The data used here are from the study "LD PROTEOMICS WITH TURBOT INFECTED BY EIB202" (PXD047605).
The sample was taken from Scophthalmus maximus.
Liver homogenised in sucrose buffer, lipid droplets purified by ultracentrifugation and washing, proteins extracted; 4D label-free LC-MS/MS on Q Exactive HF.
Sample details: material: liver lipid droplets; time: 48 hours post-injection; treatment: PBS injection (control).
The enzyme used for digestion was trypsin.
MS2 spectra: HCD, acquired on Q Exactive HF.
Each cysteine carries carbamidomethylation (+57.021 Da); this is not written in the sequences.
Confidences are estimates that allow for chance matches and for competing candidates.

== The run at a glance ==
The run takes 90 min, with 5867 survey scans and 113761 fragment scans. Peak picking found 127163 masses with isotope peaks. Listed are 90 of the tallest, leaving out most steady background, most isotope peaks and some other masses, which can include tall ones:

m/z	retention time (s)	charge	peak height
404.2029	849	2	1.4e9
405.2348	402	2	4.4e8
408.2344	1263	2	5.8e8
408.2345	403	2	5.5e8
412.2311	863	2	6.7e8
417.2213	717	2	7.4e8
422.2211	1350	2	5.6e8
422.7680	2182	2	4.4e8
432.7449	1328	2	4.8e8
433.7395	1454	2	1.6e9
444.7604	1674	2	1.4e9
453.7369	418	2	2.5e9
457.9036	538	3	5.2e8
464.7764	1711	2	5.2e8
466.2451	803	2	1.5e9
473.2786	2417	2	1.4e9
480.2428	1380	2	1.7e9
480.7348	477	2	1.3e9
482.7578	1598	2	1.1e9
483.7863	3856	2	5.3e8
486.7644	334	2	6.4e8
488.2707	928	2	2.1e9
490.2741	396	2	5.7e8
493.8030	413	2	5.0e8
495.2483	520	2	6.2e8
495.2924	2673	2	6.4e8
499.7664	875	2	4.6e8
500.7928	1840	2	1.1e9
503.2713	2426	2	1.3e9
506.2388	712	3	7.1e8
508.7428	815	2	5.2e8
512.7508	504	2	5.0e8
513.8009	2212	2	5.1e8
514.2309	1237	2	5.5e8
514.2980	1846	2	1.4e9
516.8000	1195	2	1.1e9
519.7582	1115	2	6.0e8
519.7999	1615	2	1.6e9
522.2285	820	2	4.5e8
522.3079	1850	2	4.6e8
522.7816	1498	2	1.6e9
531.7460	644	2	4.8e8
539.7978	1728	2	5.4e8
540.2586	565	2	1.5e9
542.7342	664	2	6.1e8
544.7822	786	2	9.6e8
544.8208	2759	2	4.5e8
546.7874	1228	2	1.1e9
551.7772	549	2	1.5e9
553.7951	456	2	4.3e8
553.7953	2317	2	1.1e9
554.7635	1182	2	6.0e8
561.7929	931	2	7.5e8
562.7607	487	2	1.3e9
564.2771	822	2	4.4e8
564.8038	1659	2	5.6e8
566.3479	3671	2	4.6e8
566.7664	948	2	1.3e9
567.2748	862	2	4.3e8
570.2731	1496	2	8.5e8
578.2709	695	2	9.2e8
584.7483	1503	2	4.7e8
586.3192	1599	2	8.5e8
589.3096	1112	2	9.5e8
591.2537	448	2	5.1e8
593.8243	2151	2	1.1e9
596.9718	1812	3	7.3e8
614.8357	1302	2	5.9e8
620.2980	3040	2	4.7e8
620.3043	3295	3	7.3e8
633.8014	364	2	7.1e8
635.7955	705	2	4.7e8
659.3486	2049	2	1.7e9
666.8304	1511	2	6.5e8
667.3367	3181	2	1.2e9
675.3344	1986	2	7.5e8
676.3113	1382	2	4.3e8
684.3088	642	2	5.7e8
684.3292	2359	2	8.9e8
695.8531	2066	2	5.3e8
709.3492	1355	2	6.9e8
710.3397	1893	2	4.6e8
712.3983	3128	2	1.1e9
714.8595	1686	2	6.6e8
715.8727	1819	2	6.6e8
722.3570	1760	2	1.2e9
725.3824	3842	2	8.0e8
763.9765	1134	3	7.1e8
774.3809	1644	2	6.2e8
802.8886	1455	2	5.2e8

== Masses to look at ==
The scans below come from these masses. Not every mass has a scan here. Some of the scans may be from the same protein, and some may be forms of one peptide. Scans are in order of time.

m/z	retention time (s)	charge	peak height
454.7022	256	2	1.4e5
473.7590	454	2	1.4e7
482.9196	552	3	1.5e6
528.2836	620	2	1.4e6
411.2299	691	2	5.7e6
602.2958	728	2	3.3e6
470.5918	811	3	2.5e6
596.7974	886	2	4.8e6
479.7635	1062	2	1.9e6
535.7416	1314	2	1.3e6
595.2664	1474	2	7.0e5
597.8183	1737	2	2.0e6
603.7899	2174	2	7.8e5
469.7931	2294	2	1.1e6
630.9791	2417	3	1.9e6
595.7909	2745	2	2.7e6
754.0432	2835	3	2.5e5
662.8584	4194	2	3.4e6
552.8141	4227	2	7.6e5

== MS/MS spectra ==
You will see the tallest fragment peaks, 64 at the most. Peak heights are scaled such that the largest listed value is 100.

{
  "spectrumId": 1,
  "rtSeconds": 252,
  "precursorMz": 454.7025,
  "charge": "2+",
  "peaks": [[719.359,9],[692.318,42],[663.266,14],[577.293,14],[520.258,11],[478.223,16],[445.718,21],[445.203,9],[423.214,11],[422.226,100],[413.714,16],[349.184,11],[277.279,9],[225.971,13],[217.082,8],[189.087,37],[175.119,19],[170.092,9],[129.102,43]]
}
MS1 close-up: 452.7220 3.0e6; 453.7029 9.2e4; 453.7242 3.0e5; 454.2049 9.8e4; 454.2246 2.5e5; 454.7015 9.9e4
Peak identities: 175.12 y(1)+ +R; 349.18 y(3)+ +SS; 478.22 y(4)+ +E; 577.29 y(5)+ +V; 692.32 y(6)+ +D; 217.08 b(2)+ +SE; 189.09 a(2)+
Call: SEDVESSR
Probability correct: 95%

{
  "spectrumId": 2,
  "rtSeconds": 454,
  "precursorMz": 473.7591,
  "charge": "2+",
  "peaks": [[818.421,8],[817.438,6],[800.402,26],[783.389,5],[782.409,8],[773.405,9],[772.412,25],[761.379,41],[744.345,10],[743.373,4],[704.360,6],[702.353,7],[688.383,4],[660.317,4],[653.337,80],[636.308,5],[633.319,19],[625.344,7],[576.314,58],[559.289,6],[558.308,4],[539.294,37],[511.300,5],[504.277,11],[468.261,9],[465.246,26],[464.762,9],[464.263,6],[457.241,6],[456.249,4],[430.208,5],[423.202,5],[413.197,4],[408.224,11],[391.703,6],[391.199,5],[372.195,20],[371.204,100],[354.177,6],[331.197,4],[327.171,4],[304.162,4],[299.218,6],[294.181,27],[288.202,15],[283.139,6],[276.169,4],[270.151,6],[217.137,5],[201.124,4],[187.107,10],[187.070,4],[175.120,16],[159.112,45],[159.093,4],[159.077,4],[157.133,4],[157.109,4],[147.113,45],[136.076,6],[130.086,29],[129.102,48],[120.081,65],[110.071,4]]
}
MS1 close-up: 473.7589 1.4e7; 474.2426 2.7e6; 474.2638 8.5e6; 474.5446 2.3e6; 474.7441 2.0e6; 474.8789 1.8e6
Peak identities: 175.12 y(1)+ +R; 304.16 y(2)+ +E; 391.20 y(3)+ +S; 576.31 y(5)+ +GK; 704.36 y(6)+ +Q; 818.42 y(7)+ +N; 371.20 b(3)+ +KNQ; 772.41 b(7)+; 157.11 y(1)-H2O+; 558.31 y(5)-H2O+; 559.29 y(5)-NH3+; 800.40 y(7)-H2O+; 354.18 b(3)-NH3+; 539.29 b(5)-NH3+; 270.15 b(5)-NH3++; 625.34 b(6)-H2O+; 464.76 precursor-H2O++; 465.25 precursor-NH3++
Call: KNQGKSER
Probability correct: 85%

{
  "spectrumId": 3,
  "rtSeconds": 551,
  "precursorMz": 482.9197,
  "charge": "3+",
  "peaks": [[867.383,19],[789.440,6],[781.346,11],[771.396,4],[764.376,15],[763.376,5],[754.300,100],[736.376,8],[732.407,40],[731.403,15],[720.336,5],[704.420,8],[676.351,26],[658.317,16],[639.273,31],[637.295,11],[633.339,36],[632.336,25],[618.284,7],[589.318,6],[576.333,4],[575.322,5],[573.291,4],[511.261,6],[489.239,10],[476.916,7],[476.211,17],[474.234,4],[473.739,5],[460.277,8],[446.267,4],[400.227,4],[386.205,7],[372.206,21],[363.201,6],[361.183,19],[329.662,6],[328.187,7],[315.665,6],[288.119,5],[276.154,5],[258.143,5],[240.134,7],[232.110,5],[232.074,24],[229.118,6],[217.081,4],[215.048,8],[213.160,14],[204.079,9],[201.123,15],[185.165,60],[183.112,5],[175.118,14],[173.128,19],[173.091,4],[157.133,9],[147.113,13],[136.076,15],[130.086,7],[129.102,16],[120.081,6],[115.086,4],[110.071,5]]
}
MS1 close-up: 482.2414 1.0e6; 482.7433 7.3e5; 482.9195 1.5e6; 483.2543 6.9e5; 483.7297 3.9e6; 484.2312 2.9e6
Peak identities: 147.11 y(1)+ +K; 276.15 y(2)+ +E; 460.28 y(4)+ +AL; 589.32 y(5)+ +E; 676.35 y(6)+ +S; 789.44 y(7)+ +L; 400.23 b(3)+ +RKD; 658.32 b(5)+ +EE; 329.66 b(5)++; 771.40 b(6)+ +L; 386.21 b(6)++; 129.10 y(1)-H2O+; 130.09 y(1)-NH3+; 258.14 y(2)-H2O+; 372.21 y(3)-NH3+; 511.26 b(4)-H2O+; 476.92 precursor-H2O+++
Call: RKDEELSEALEK
Probability correct: 99%

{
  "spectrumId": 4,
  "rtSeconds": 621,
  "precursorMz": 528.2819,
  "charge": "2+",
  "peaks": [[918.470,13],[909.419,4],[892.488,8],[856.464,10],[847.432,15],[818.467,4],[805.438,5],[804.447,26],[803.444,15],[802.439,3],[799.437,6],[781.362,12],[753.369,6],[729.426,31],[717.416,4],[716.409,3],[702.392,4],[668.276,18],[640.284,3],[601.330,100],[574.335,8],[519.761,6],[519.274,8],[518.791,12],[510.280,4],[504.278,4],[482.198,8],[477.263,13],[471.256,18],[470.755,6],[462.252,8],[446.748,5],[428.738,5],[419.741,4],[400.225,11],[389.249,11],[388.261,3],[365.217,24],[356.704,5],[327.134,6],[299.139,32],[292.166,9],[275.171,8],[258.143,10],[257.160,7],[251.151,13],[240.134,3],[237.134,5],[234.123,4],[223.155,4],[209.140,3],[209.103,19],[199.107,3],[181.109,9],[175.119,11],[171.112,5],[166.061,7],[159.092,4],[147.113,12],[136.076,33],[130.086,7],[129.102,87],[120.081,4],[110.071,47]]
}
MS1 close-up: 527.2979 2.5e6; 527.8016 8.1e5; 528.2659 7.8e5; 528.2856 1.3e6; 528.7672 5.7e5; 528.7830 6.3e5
Peak identities: 175.12 y(1)+ +R; 389.25 y(3)+ +LT; 504.28 y(4)+ +D; 601.33 y(5)+ +P; 729.43 y(6)+ +K; 365.22 y(6)++; 892.49 y(7)+ +Y; 446.75 y(7)++; 327.13 b(2)+ +YY; 292.17 y(5)-H2O++; 356.70 y(6)-NH3++; 299.14 a(2)+; 519.27 precursor-H2O++; 519.76 precursor-NH3++; 136.08 imm Y
Call: YYKPDLTR
Probability correct: 99%
Looks chimeric with: HAGTDWIQK (2+), giving 147.11 y(1)+; 209.10 b(2)+; 275.17 y(2)+; 482.20 b(5)+; 574.34 y(4)+; 668.28 b(6)+; 781.36 b(7)+; 847.43 y(7)+; 909.42 b(8)+; 918.47 y(8)+

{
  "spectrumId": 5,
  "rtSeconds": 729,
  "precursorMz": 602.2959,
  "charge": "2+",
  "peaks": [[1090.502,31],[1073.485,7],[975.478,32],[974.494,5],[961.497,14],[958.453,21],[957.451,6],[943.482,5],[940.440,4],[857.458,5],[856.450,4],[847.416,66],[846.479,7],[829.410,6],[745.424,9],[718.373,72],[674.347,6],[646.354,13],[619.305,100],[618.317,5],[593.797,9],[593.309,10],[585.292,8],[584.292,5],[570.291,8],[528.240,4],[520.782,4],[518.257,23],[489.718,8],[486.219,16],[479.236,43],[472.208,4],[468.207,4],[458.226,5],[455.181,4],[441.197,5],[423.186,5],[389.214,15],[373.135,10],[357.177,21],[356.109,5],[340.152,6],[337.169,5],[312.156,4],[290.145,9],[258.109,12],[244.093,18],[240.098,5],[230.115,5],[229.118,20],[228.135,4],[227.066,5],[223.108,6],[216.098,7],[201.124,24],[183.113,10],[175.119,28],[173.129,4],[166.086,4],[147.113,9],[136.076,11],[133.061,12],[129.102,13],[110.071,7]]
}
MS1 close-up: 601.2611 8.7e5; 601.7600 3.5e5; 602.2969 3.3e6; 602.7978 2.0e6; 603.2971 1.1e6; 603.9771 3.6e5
Peak identities: 175.12 y(1)+ +R; 290.15 y(2)+ +D; 389.21 y(3)+ +V; 518.26 y(4)+ +E; 619.31 y(5)+ +T; 718.37 y(6)+ +V; 847.42 y(7)+ +E; 975.48 y(8)+ +Q; 1090.50 y(9)+ +D; 229.12 b(2)+ +LD; 357.18 b(3)+ +Q; 486.22 b(4)+ +E; 585.29 b(5)+ +V; 829.41 y(7)-H2O+; 958.45 y(8)-NH3+; 479.24 y(8)-H2O++; 340.15 b(3)-NH3+; 468.21 b(4)-H2O+; 201.12 a(2)+; 458.23 a(4)+; 216.10 DQ-CO internal; 230.12 QE-CO internal; 240.10 QE-H2O internal; 244.09 DQ internal; 258.11 QE internal; 373.14 DQE internal
Call: LDQEVTEVDR
Probability correct: 99%

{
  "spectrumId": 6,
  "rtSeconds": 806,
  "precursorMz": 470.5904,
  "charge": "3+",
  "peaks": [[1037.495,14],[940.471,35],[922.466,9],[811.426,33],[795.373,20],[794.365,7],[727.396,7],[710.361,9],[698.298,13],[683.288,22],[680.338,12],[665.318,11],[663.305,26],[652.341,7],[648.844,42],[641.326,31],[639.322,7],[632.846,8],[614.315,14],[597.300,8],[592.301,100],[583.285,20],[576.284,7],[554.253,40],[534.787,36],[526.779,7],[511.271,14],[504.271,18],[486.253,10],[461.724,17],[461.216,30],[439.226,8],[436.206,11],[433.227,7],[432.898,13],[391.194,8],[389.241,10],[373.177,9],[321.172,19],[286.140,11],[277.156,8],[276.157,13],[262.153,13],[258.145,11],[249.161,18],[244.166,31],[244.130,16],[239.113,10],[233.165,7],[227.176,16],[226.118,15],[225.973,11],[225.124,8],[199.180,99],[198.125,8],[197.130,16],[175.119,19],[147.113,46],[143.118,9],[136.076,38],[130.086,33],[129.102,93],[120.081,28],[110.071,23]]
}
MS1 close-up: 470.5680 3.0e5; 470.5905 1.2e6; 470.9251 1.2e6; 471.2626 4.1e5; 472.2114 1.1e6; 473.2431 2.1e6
Peak identities: 147.11 y(1)+ +K; 276.16 y(2)+ +E; 389.24 y(3)+ +L; 504.27 y(4)+ +D; 641.33 y(5)+ +H; 321.17 y(5)++; 811.43 y(7)+ +GI; 940.47 y(8)+ +E; 534.79 y(9)++ +K; 592.30 y(10)++ +D; 648.84 y(11)++ +I; 432.90 y(11)+++; 227.18 b(2)+ +LI; 511.27 b(9)++; 129.10 y(1)-H2O+; 130.09 y(1)-NH3+; 258.15 y(2)-H2O+; 486.25 y(4)-H2O+; 922.47 y(8)-H2O+; 583.29 y(10)-H2O++; 199.18 a(2)+; 244.13 DK internal; 110.07 imm H
Call: LIDKEGIHDLEK
Probability correct: 90%

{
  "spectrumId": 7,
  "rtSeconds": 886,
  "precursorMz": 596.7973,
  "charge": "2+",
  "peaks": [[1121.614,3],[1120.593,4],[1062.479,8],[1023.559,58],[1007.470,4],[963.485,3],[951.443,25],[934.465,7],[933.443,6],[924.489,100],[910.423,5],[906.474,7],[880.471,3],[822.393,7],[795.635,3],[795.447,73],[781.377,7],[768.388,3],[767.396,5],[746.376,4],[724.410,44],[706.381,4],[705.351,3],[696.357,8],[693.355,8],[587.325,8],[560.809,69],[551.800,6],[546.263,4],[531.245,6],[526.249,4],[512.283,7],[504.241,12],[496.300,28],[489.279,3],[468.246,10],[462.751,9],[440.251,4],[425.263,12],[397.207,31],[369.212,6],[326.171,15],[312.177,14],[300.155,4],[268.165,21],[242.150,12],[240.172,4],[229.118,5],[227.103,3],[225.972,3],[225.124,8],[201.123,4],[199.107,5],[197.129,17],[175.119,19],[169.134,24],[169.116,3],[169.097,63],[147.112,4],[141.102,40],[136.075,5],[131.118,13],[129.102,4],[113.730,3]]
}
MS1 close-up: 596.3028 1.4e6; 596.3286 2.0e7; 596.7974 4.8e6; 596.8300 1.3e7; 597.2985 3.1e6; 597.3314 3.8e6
Peak identities: 147.11 y(1)+ +K; 693.36 y(6)+; 822.39 y(7)+ +E; 951.44 y(8)+ +E; 242.15 b(2)+ +LQ; 129.10 y(1)-H2O+; 933.44 y(8)-H2O+; 1062.48 y(9)-NH3+; 531.25 y(9)-H2O++; 225.12 b(2)-NH3+
Call: LQEEGDQFVK
Probability correct: 90%
Looks chimeric with: APVEAEVAIHR (2+), giving 169.10 b(2)+; 175.12 y(1)+; 268.17 b(3)+; 312.18 y(2)+; 397.21 b(4)+; 425.26 y(3)+; 468.25 b(5)+; 496.30 y(4)+; 696.36 b(7)+; 724.41 y(6)+; 767.40 b(8)+; 795.45 y(7)+; 880.47 b(9)+; 924.49 y(8)+; 1023.56 y(9)+

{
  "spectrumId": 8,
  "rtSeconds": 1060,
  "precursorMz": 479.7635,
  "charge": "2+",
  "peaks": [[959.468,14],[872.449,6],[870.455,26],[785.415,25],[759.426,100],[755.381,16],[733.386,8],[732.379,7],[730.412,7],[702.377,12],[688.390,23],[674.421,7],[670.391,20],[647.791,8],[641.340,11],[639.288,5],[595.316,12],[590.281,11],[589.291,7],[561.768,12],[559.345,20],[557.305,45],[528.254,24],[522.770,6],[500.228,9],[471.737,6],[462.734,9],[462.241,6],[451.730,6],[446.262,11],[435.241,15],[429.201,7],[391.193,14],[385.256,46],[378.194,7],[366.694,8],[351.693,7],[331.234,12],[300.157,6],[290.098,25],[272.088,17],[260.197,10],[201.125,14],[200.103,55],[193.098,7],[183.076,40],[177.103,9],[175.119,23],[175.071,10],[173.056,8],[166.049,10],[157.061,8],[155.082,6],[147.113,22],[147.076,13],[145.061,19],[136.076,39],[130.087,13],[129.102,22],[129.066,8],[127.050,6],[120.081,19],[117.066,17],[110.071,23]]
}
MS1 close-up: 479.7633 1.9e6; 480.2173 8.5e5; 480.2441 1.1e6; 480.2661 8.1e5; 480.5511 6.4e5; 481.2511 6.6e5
Peak identities: 147.11 y(1)+ +K; 260.20 y(2)+ +L; 331.23 y(3)+ +A; 446.26 y(4)+ +D; 559.35 y(5)+ +L; 688.39 y(6)+ +E; 759.43 y(7)+ +A; 200.10 b(2)+ +AQ; 129.10 y(1)-H2O+; 130.09 y(1)-NH3+; 870.46 y(8)-NH3+; 435.24 y(8)-H2O++; 183.08 b(2)-NH3+; 300.16 LDA internal; 429.20 AELD internal
Call: AQAELDALK
Probability correct: 99%

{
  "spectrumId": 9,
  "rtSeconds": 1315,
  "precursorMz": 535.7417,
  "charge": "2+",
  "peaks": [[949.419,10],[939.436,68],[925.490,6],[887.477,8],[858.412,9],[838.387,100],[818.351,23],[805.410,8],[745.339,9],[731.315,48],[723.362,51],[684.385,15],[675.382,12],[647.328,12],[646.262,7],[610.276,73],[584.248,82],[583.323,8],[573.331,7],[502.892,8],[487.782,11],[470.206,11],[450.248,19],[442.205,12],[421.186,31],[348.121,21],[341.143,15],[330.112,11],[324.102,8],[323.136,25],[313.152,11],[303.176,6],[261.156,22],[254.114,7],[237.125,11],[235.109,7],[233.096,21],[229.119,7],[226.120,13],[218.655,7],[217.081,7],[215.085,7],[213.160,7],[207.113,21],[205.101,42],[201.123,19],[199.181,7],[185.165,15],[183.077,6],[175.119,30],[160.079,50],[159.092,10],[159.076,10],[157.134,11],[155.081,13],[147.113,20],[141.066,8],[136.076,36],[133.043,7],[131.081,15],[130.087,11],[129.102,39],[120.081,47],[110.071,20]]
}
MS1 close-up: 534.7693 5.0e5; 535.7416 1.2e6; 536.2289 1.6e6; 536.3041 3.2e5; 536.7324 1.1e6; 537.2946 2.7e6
Peak identities: 175.12 y(1)+ +R; 303.18 y(2)+ +Q; 450.25 y(3)+ +F; 610.28 y(4)+ +C; 723.36 y(5)+ +I; 838.39 y(6)+ +D; 939.44 y(7)+ +T; 233.10 b(2)+ +MT; 348.12 b(3)+ +D; 215.09 b(2)-H2O+; 330.11 b(3)-H2O+; 205.10 a(2)+; 120.08 imm F; 133.04 imm C(cam)
Call: MTDICFQR
Probability correct: 99%

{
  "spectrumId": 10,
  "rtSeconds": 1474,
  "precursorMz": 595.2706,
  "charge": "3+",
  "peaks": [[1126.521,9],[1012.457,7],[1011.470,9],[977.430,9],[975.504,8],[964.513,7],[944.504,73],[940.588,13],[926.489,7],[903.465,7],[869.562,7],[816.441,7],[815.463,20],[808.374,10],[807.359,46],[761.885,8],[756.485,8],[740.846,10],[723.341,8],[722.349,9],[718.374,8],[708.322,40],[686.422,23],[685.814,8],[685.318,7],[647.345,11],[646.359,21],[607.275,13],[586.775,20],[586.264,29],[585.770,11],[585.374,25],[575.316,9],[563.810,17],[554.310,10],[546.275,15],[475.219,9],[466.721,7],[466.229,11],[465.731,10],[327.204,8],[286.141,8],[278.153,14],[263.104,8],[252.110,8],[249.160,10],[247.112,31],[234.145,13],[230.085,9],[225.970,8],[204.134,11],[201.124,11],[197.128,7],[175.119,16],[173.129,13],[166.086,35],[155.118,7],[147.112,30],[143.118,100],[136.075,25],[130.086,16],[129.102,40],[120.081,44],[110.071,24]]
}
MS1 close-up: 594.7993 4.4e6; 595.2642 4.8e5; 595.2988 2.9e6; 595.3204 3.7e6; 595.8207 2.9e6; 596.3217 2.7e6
Peak identities: no ion series assigned
Call: unidentified

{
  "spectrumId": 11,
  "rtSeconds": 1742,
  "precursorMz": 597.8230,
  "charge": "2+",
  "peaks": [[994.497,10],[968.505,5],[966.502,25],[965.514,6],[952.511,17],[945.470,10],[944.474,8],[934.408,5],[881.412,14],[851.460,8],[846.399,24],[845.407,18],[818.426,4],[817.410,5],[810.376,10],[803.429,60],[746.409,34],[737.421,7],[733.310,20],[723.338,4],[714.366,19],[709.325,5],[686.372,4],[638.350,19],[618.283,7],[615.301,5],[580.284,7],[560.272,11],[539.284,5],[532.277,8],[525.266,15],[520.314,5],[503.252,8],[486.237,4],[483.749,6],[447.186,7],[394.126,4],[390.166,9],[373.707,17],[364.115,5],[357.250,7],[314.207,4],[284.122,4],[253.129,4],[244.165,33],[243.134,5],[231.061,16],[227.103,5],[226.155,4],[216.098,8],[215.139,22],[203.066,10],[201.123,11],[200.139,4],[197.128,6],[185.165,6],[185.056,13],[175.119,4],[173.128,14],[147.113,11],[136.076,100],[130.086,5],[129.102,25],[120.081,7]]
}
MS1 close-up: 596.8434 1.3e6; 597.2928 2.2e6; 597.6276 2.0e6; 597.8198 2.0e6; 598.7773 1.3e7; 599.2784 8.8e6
Peak identities: 147.11 y(1)+ +K; 525.27 y(4)+ +SQY; 638.35 y(5)+ +I; 737.42 y(6)+ +V; 851.46 y(7)+ +N; 952.51 y(8)+ +T; 243.13 b(2)+ +EI; 129.10 y(1)-H2O+; 130.09 y(1)-NH3+; 539.28 b(5)-H2O+; 215.14 a(2)+; 136.08 imm Y
Call: EITNVISQYK
Probability correct: 99%
Looks chimeric with: KIEDEVMVLDDQNNK (3+), giving 615.30 b(5)+; 618.28 y(5)+; 714.37 b(6)+; 733.31 y(6)+; 845.41 b(7)+; 846.40 y(7)+; 944.47 b(8)+

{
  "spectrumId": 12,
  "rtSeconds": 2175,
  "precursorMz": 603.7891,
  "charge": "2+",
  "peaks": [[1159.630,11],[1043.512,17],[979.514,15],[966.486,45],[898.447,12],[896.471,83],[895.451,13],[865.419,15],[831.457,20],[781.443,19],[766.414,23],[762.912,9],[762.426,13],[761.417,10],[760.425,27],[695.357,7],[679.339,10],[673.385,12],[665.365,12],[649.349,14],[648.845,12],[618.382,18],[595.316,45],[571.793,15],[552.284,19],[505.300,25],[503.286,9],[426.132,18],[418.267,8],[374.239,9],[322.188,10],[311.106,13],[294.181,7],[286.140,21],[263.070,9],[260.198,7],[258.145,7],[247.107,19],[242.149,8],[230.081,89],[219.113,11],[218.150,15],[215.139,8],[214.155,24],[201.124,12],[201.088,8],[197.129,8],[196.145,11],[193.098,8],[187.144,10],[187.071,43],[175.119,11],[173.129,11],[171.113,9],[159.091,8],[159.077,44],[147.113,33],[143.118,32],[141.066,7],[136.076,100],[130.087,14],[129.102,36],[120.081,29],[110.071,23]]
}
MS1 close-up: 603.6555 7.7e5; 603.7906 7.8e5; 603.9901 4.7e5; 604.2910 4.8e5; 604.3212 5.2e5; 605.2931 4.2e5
Peak identities: 147.11 y(1)+ +K; 218.15 y(2)+ +A; 418.27 y(4)+ +SL; 505.30 y(5)+ +S; 618.38 y(6)+ +L; 781.44 y(7)+ +Y; 896.47 y(8)+ +D; 1043.51 y(9)+ +M(+15.99); 311.11 b(2)+ +YM(+15.99); 426.13 b(3)+ +D; 129.10 y(1)-H2O+; 130.09 y(1)-NH3+; 201.12 y(2)-NH3+; 979.51 y(9)-CH4SO+; 247.11 b(2)-CH4SO+; 571.79 precursor-CH4SO++; 136.08 imm Y
Call: YM(+15.99)DYLSSLAK
Probability correct: 99%

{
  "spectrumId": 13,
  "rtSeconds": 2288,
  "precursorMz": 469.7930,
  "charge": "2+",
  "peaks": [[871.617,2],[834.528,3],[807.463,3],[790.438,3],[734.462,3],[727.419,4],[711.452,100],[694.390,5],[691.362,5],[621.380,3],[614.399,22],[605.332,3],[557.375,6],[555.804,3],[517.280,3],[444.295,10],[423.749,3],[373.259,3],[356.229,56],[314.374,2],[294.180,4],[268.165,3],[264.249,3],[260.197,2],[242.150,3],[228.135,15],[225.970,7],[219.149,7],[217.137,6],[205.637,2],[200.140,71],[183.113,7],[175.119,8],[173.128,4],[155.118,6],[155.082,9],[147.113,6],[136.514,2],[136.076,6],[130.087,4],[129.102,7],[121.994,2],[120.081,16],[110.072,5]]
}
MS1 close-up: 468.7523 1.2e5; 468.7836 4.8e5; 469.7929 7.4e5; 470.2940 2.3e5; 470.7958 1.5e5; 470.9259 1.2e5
Peak identities: 175.12 y(1)+ +R; 373.26 y(3)+ +VV; 444.30 y(4)+ +A; 557.38 y(5)+ +L; 614.40 y(6)+ +G; 711.45 y(7)+ +P; 356.23 y(7)++; 228.14 b(2)+ +NL; 200.14 a(2)+; 155.08 PG internal; 242.15 GLA internal; 268.17 LPG internal
Call: NLPGLAVVR
Probability correct: 95%

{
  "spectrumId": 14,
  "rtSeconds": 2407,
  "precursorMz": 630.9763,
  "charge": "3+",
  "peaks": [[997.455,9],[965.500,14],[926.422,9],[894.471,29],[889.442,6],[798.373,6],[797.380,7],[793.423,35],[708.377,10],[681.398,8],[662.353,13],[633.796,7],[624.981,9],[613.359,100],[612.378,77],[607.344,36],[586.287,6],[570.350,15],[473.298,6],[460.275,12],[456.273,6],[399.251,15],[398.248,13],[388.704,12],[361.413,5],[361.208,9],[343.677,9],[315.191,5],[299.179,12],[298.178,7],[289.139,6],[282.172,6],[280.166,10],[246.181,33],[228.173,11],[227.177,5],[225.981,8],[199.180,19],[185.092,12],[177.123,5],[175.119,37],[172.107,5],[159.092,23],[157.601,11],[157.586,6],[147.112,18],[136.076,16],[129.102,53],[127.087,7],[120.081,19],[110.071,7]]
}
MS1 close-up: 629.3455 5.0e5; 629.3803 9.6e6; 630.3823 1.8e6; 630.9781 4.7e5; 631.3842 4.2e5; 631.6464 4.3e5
Peak identities: 147.11 y(1)+ +K; 246.18 y(2)+ +V; 361.21 y(3)+ +D; 460.28 y(4)+ +V; 607.34 y(5)+ +F; 793.42 y(6)+ +W; 894.47 y(7)+ +T; 965.50 y(8)+ +A; 228.17 b(2)+ +VK; 797.38 b(8)+; 926.42 b(9)+ +E; 997.46 b(10)+ +A; 129.10 y(1)-H2O+; 388.70 y(6)-NH3++; 633.80 b(12)-H2O++; 624.98 precursor-H2O+++; 120.08 imm F; 159.09 imm W
Call: VKDGPDGQEATWFVDVK
Probability correct: 90%

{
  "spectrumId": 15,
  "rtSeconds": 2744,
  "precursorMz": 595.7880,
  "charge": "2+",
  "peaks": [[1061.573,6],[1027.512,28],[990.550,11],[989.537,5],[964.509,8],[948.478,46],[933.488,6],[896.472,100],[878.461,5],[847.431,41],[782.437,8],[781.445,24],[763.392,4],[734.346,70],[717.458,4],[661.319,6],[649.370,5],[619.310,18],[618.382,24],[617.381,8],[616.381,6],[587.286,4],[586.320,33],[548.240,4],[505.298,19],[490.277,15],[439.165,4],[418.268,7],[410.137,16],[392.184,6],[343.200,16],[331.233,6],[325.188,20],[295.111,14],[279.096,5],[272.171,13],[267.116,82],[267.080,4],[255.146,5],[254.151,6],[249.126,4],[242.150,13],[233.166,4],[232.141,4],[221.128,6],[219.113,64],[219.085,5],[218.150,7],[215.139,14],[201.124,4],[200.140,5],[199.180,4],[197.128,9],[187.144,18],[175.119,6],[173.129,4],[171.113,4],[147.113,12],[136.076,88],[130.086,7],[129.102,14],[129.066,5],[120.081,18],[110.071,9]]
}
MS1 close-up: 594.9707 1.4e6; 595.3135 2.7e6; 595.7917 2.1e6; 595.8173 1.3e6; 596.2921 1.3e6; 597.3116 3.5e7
Against scan 12, this peptide measures about 16.00 Da lighter. Recurring here: that scan's y(1)+, y(2)+, y(4)+, y(5)+, y(6)+, y(7)+ and y(8)+. Moved by the same mass: that scan's b(2)+ to 295.11, b(3)+ to 410.14, y(9)+ to 1027.51.
Peak identities: 147.11 y(1)+ +K; 218.15 y(2)+ +A; 331.23 y(3)+ +L; 418.27 y(4)+ +S; 505.30 y(5)+ +S; 618.38 y(6)+ +L; 781.45 y(7)+ +Y; 896.47 y(8)+ +D; 1027.51 y(9)+ +M; 295.11 b(2)+ +YM; 410.14 b(3)+ +D; 129.10 y(1)-H2O+; 130.09 y(1)-NH3+; 200.14 y(2)-H2O+; 201.12 y(2)-NH3+; 878.46 y(8)-H2O+; 267.12 a(2)+; 279.10 DY internal; 392.18 DYL internal; 136.08 imm Y
Call: YMDYLSSLAK
Probability correct: 90%

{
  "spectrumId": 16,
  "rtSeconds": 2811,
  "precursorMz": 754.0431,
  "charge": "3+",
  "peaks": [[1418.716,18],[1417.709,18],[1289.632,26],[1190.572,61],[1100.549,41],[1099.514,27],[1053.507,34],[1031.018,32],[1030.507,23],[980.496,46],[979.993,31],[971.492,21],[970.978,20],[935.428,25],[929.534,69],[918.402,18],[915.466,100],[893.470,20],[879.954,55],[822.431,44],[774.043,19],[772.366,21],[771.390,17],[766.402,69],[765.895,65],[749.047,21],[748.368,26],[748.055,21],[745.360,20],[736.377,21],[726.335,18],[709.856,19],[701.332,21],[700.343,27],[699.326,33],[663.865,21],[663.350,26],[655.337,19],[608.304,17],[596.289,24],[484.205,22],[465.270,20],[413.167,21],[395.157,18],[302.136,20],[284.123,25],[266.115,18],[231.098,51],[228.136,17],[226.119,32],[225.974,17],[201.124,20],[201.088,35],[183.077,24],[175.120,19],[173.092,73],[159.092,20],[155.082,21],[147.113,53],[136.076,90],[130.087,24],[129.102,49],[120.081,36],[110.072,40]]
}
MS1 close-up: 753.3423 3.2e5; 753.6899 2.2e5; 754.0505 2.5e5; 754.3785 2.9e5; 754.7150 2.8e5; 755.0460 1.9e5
Peak identities: 147.11 y(1)+ +K; 1053.51 y(9)+; 1190.57 y(10)+ +H; 1289.63 y(11)+ +V; 1417.71 y(12)+ +Q; 765.90 y(13)++ +L; 822.43 y(14)++ +I; 879.95 y(15)++ +D; 915.47 y(16)++ +A; 979.99 y(17)++ +E; 1030.51 y(18)++ +T; 201.09 b(2)+ +EA; 302.14 b(3)+ +T; 129.10 y(1)-H2O+; 130.09 y(1)-NH3+; 700.34 y(12)-H2O++; 970.98 y(17)-H2O++; 971.49 y(17)-NH3++; 183.08 b(2)-H2O+; 284.12 b(3)-H2O+; 413.17 b(4)-H2O+; 484.21 b(5)-H2O+; 173.09 a(2)+; 748.37 precursor-NH3+++; 228.14 QV internal; 231.10 TE internal; 110.07 imm H; 136.08 imm Y; 766.40 y(13)++ 13C; 980.50 y(17)++ 13C; 1031.02 y(18)++ 13C; 1418.72 y(12)+ 13C
Call: EATEADILQVHSEEYLEGVK
Probability correct: 90%

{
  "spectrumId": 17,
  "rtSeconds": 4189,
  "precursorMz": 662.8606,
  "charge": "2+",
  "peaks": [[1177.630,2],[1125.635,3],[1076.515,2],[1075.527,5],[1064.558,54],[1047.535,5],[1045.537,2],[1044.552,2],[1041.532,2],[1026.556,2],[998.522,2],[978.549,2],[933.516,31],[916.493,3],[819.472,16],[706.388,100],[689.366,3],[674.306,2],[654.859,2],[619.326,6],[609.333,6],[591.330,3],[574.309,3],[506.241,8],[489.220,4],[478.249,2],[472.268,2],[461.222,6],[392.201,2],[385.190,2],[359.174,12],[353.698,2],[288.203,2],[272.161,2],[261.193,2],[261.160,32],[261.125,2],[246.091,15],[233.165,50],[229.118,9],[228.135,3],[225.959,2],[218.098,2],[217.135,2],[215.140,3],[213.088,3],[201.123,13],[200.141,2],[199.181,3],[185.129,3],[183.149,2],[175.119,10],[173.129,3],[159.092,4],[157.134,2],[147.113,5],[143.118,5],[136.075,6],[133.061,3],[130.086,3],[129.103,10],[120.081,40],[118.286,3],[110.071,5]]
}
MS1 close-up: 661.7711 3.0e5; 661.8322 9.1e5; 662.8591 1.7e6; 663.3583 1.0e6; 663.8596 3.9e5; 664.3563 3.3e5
Peak identities: 175.12 y(1)+ +R; 609.33 y(5)+; 706.39 y(6)+ +P; 353.70 y(6)++; 819.47 y(7)+ +L; 933.52 y(8)+ +N; 1064.56 y(9)+ +M; 1177.63 y(10)+ +I; 261.16 b(2)+ +FI; 392.20 b(3)+ +M; 506.24 b(4)+ +N; 619.33 b(5)+ +L; 591.33 y(5)-H2O+; 689.37 y(6)-NH3+; 916.49 y(8)-NH3+; 1047.54 y(9)-NH3+; 489.22 b(4)-NH3+; 233.17 a(2)+; 478.25 a(4)+; 173.13 TV-CO internal; 200.14 NL-CO internal; 201.12 TV internal; 218.10 MN-CO internal; 228.14 NL internal; 246.09 MN internal; 359.17 IMN internal; 120.08 imm F
Call: FIMNLPSFTVR
Probability correct: 99%

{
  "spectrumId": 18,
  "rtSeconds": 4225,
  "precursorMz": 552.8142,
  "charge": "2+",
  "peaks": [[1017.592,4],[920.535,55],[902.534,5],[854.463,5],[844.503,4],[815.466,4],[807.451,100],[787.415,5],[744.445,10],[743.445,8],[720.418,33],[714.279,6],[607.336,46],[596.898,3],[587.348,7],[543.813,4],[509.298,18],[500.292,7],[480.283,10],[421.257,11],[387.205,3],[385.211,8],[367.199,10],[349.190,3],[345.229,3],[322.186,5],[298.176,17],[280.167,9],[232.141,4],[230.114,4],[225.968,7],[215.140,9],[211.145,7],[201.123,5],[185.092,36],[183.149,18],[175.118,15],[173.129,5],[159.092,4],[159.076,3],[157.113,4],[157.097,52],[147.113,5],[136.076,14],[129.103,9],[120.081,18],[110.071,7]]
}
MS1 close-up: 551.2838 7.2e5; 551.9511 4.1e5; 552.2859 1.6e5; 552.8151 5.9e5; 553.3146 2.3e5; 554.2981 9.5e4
Peak identities: 175.12 y(1)+ +R; 322.19 y(2)+ +F; 421.26 y(3)+ +V; 607.34 y(4)+ +W; 720.42 y(5)+ +L; 807.45 y(6)+ +S; 920.54 y(7)+ +L; 1017.59 y(8)+ +P; 509.30 y(8)++; 185.09 b(2)+ +SP; 298.18 b(3)+ +L; 385.21 b(4)+ +S; 500.29 y(8)-H2O++; 280.17 b(3)-H2O+; 367.20 b(4)-H2O+; 480.28 b(5)-H2O+; 157.10 a(2)+; 543.81 precursor-H2O++; 173.13 LS-CO internal; 183.15 PL-CO internal; 201.12 LS internal; 211.15 PL internal; 387.21 SLW internal; 120.08 imm F; 159.09 imm W
Call: SPLSLWVFR
Probability correct: 99%

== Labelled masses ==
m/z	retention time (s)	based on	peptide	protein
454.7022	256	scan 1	SEDVESSR	tbc1d8b
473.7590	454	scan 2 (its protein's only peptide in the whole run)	KNQGKSER	Putative apoptosis-stimulating of p53 protein 2-like (A0A2U9BMX2) (rests on one peptide)
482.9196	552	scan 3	RKDEELSEALEK	Tumor susceptibility 101 protein (A0A2U9BZ30)
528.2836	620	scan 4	YYKPDLTR	Proteasome subunit beta (A0A2U9CZY5)
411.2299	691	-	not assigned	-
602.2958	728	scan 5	LDQEVTEVDR	Tumor susceptibility 101 protein (A0A2U9BZ30)
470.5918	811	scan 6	LIDKEGIHDLEK	Proteasome subunit beta (A0A2U9CZY5)
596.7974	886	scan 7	LQEEGDQFVK	SCP2 domain-containing protein (A0A6A4TDM6)
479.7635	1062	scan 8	AQAELDALK	Tumor susceptibility 101 protein (A0A2U9BZ30)
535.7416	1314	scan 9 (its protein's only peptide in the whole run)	MTDICFQR	timm10b (rests on one peptide)
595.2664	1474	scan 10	not assigned	-
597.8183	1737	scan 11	EITNVISQYK	Tumor susceptibility 101 protein (A0A2U9BZ30)
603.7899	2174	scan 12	YM(+15.99)DYLSSLAK	Proteasome subunit beta (A0A2U9CZY5)
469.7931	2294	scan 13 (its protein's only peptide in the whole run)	NLPGLAVVR	Uncharacterized protein (A0A6A4T3U0) (rests on one peptide)
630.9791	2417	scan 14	VKDGPDGQEATWFVDVK	SCP2 domain-containing protein (A0A6A4TDM6)
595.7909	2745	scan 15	YMDYLSSLAK	Proteasome subunit beta (A0A2U9CZY5)
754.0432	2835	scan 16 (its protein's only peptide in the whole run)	EATEADILQVHSEEYLEGVK	Putative histone deacetylase 10 (A0A2U9BV85) (rests on one peptide)
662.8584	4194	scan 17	FIMNLPSFTVR	Proteasome subunit beta (A0A2U9CZY5)
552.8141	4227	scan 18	SPLSLWVFR	tbc1d8b

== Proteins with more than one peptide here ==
- Scans 1 and 18: 2 peptides of TBC1 domain family member 8B (tbc1d8b, A0A8D3DM85). These scans cover residues 784-791 and 885-893 of its 1133 residues.
- Scans 3, 5, 8 and 11: 4 peptides of Tumor susceptibility 101 protein (F2P81_007221, A0A2U9BZ30). These scans cover residues 25-34, 249-257, 277-286 and 293-304 of its 390 residues.
- Scans 4, 6, 12, 15 and 17: 4 peptides of Proteasome subunit beta (SMAX5B_015676, A0A2U9CZY5). These scans cover residues 155-164, 184-191 and 209-231 of its 237 residues.
- Scans 7 and 14: 2 peptides of SCP2 domain-containing protein (F2P81_006040, A0A6A4TDM6). These scans cover residues 83-92 and 102-118 of its 186 residues.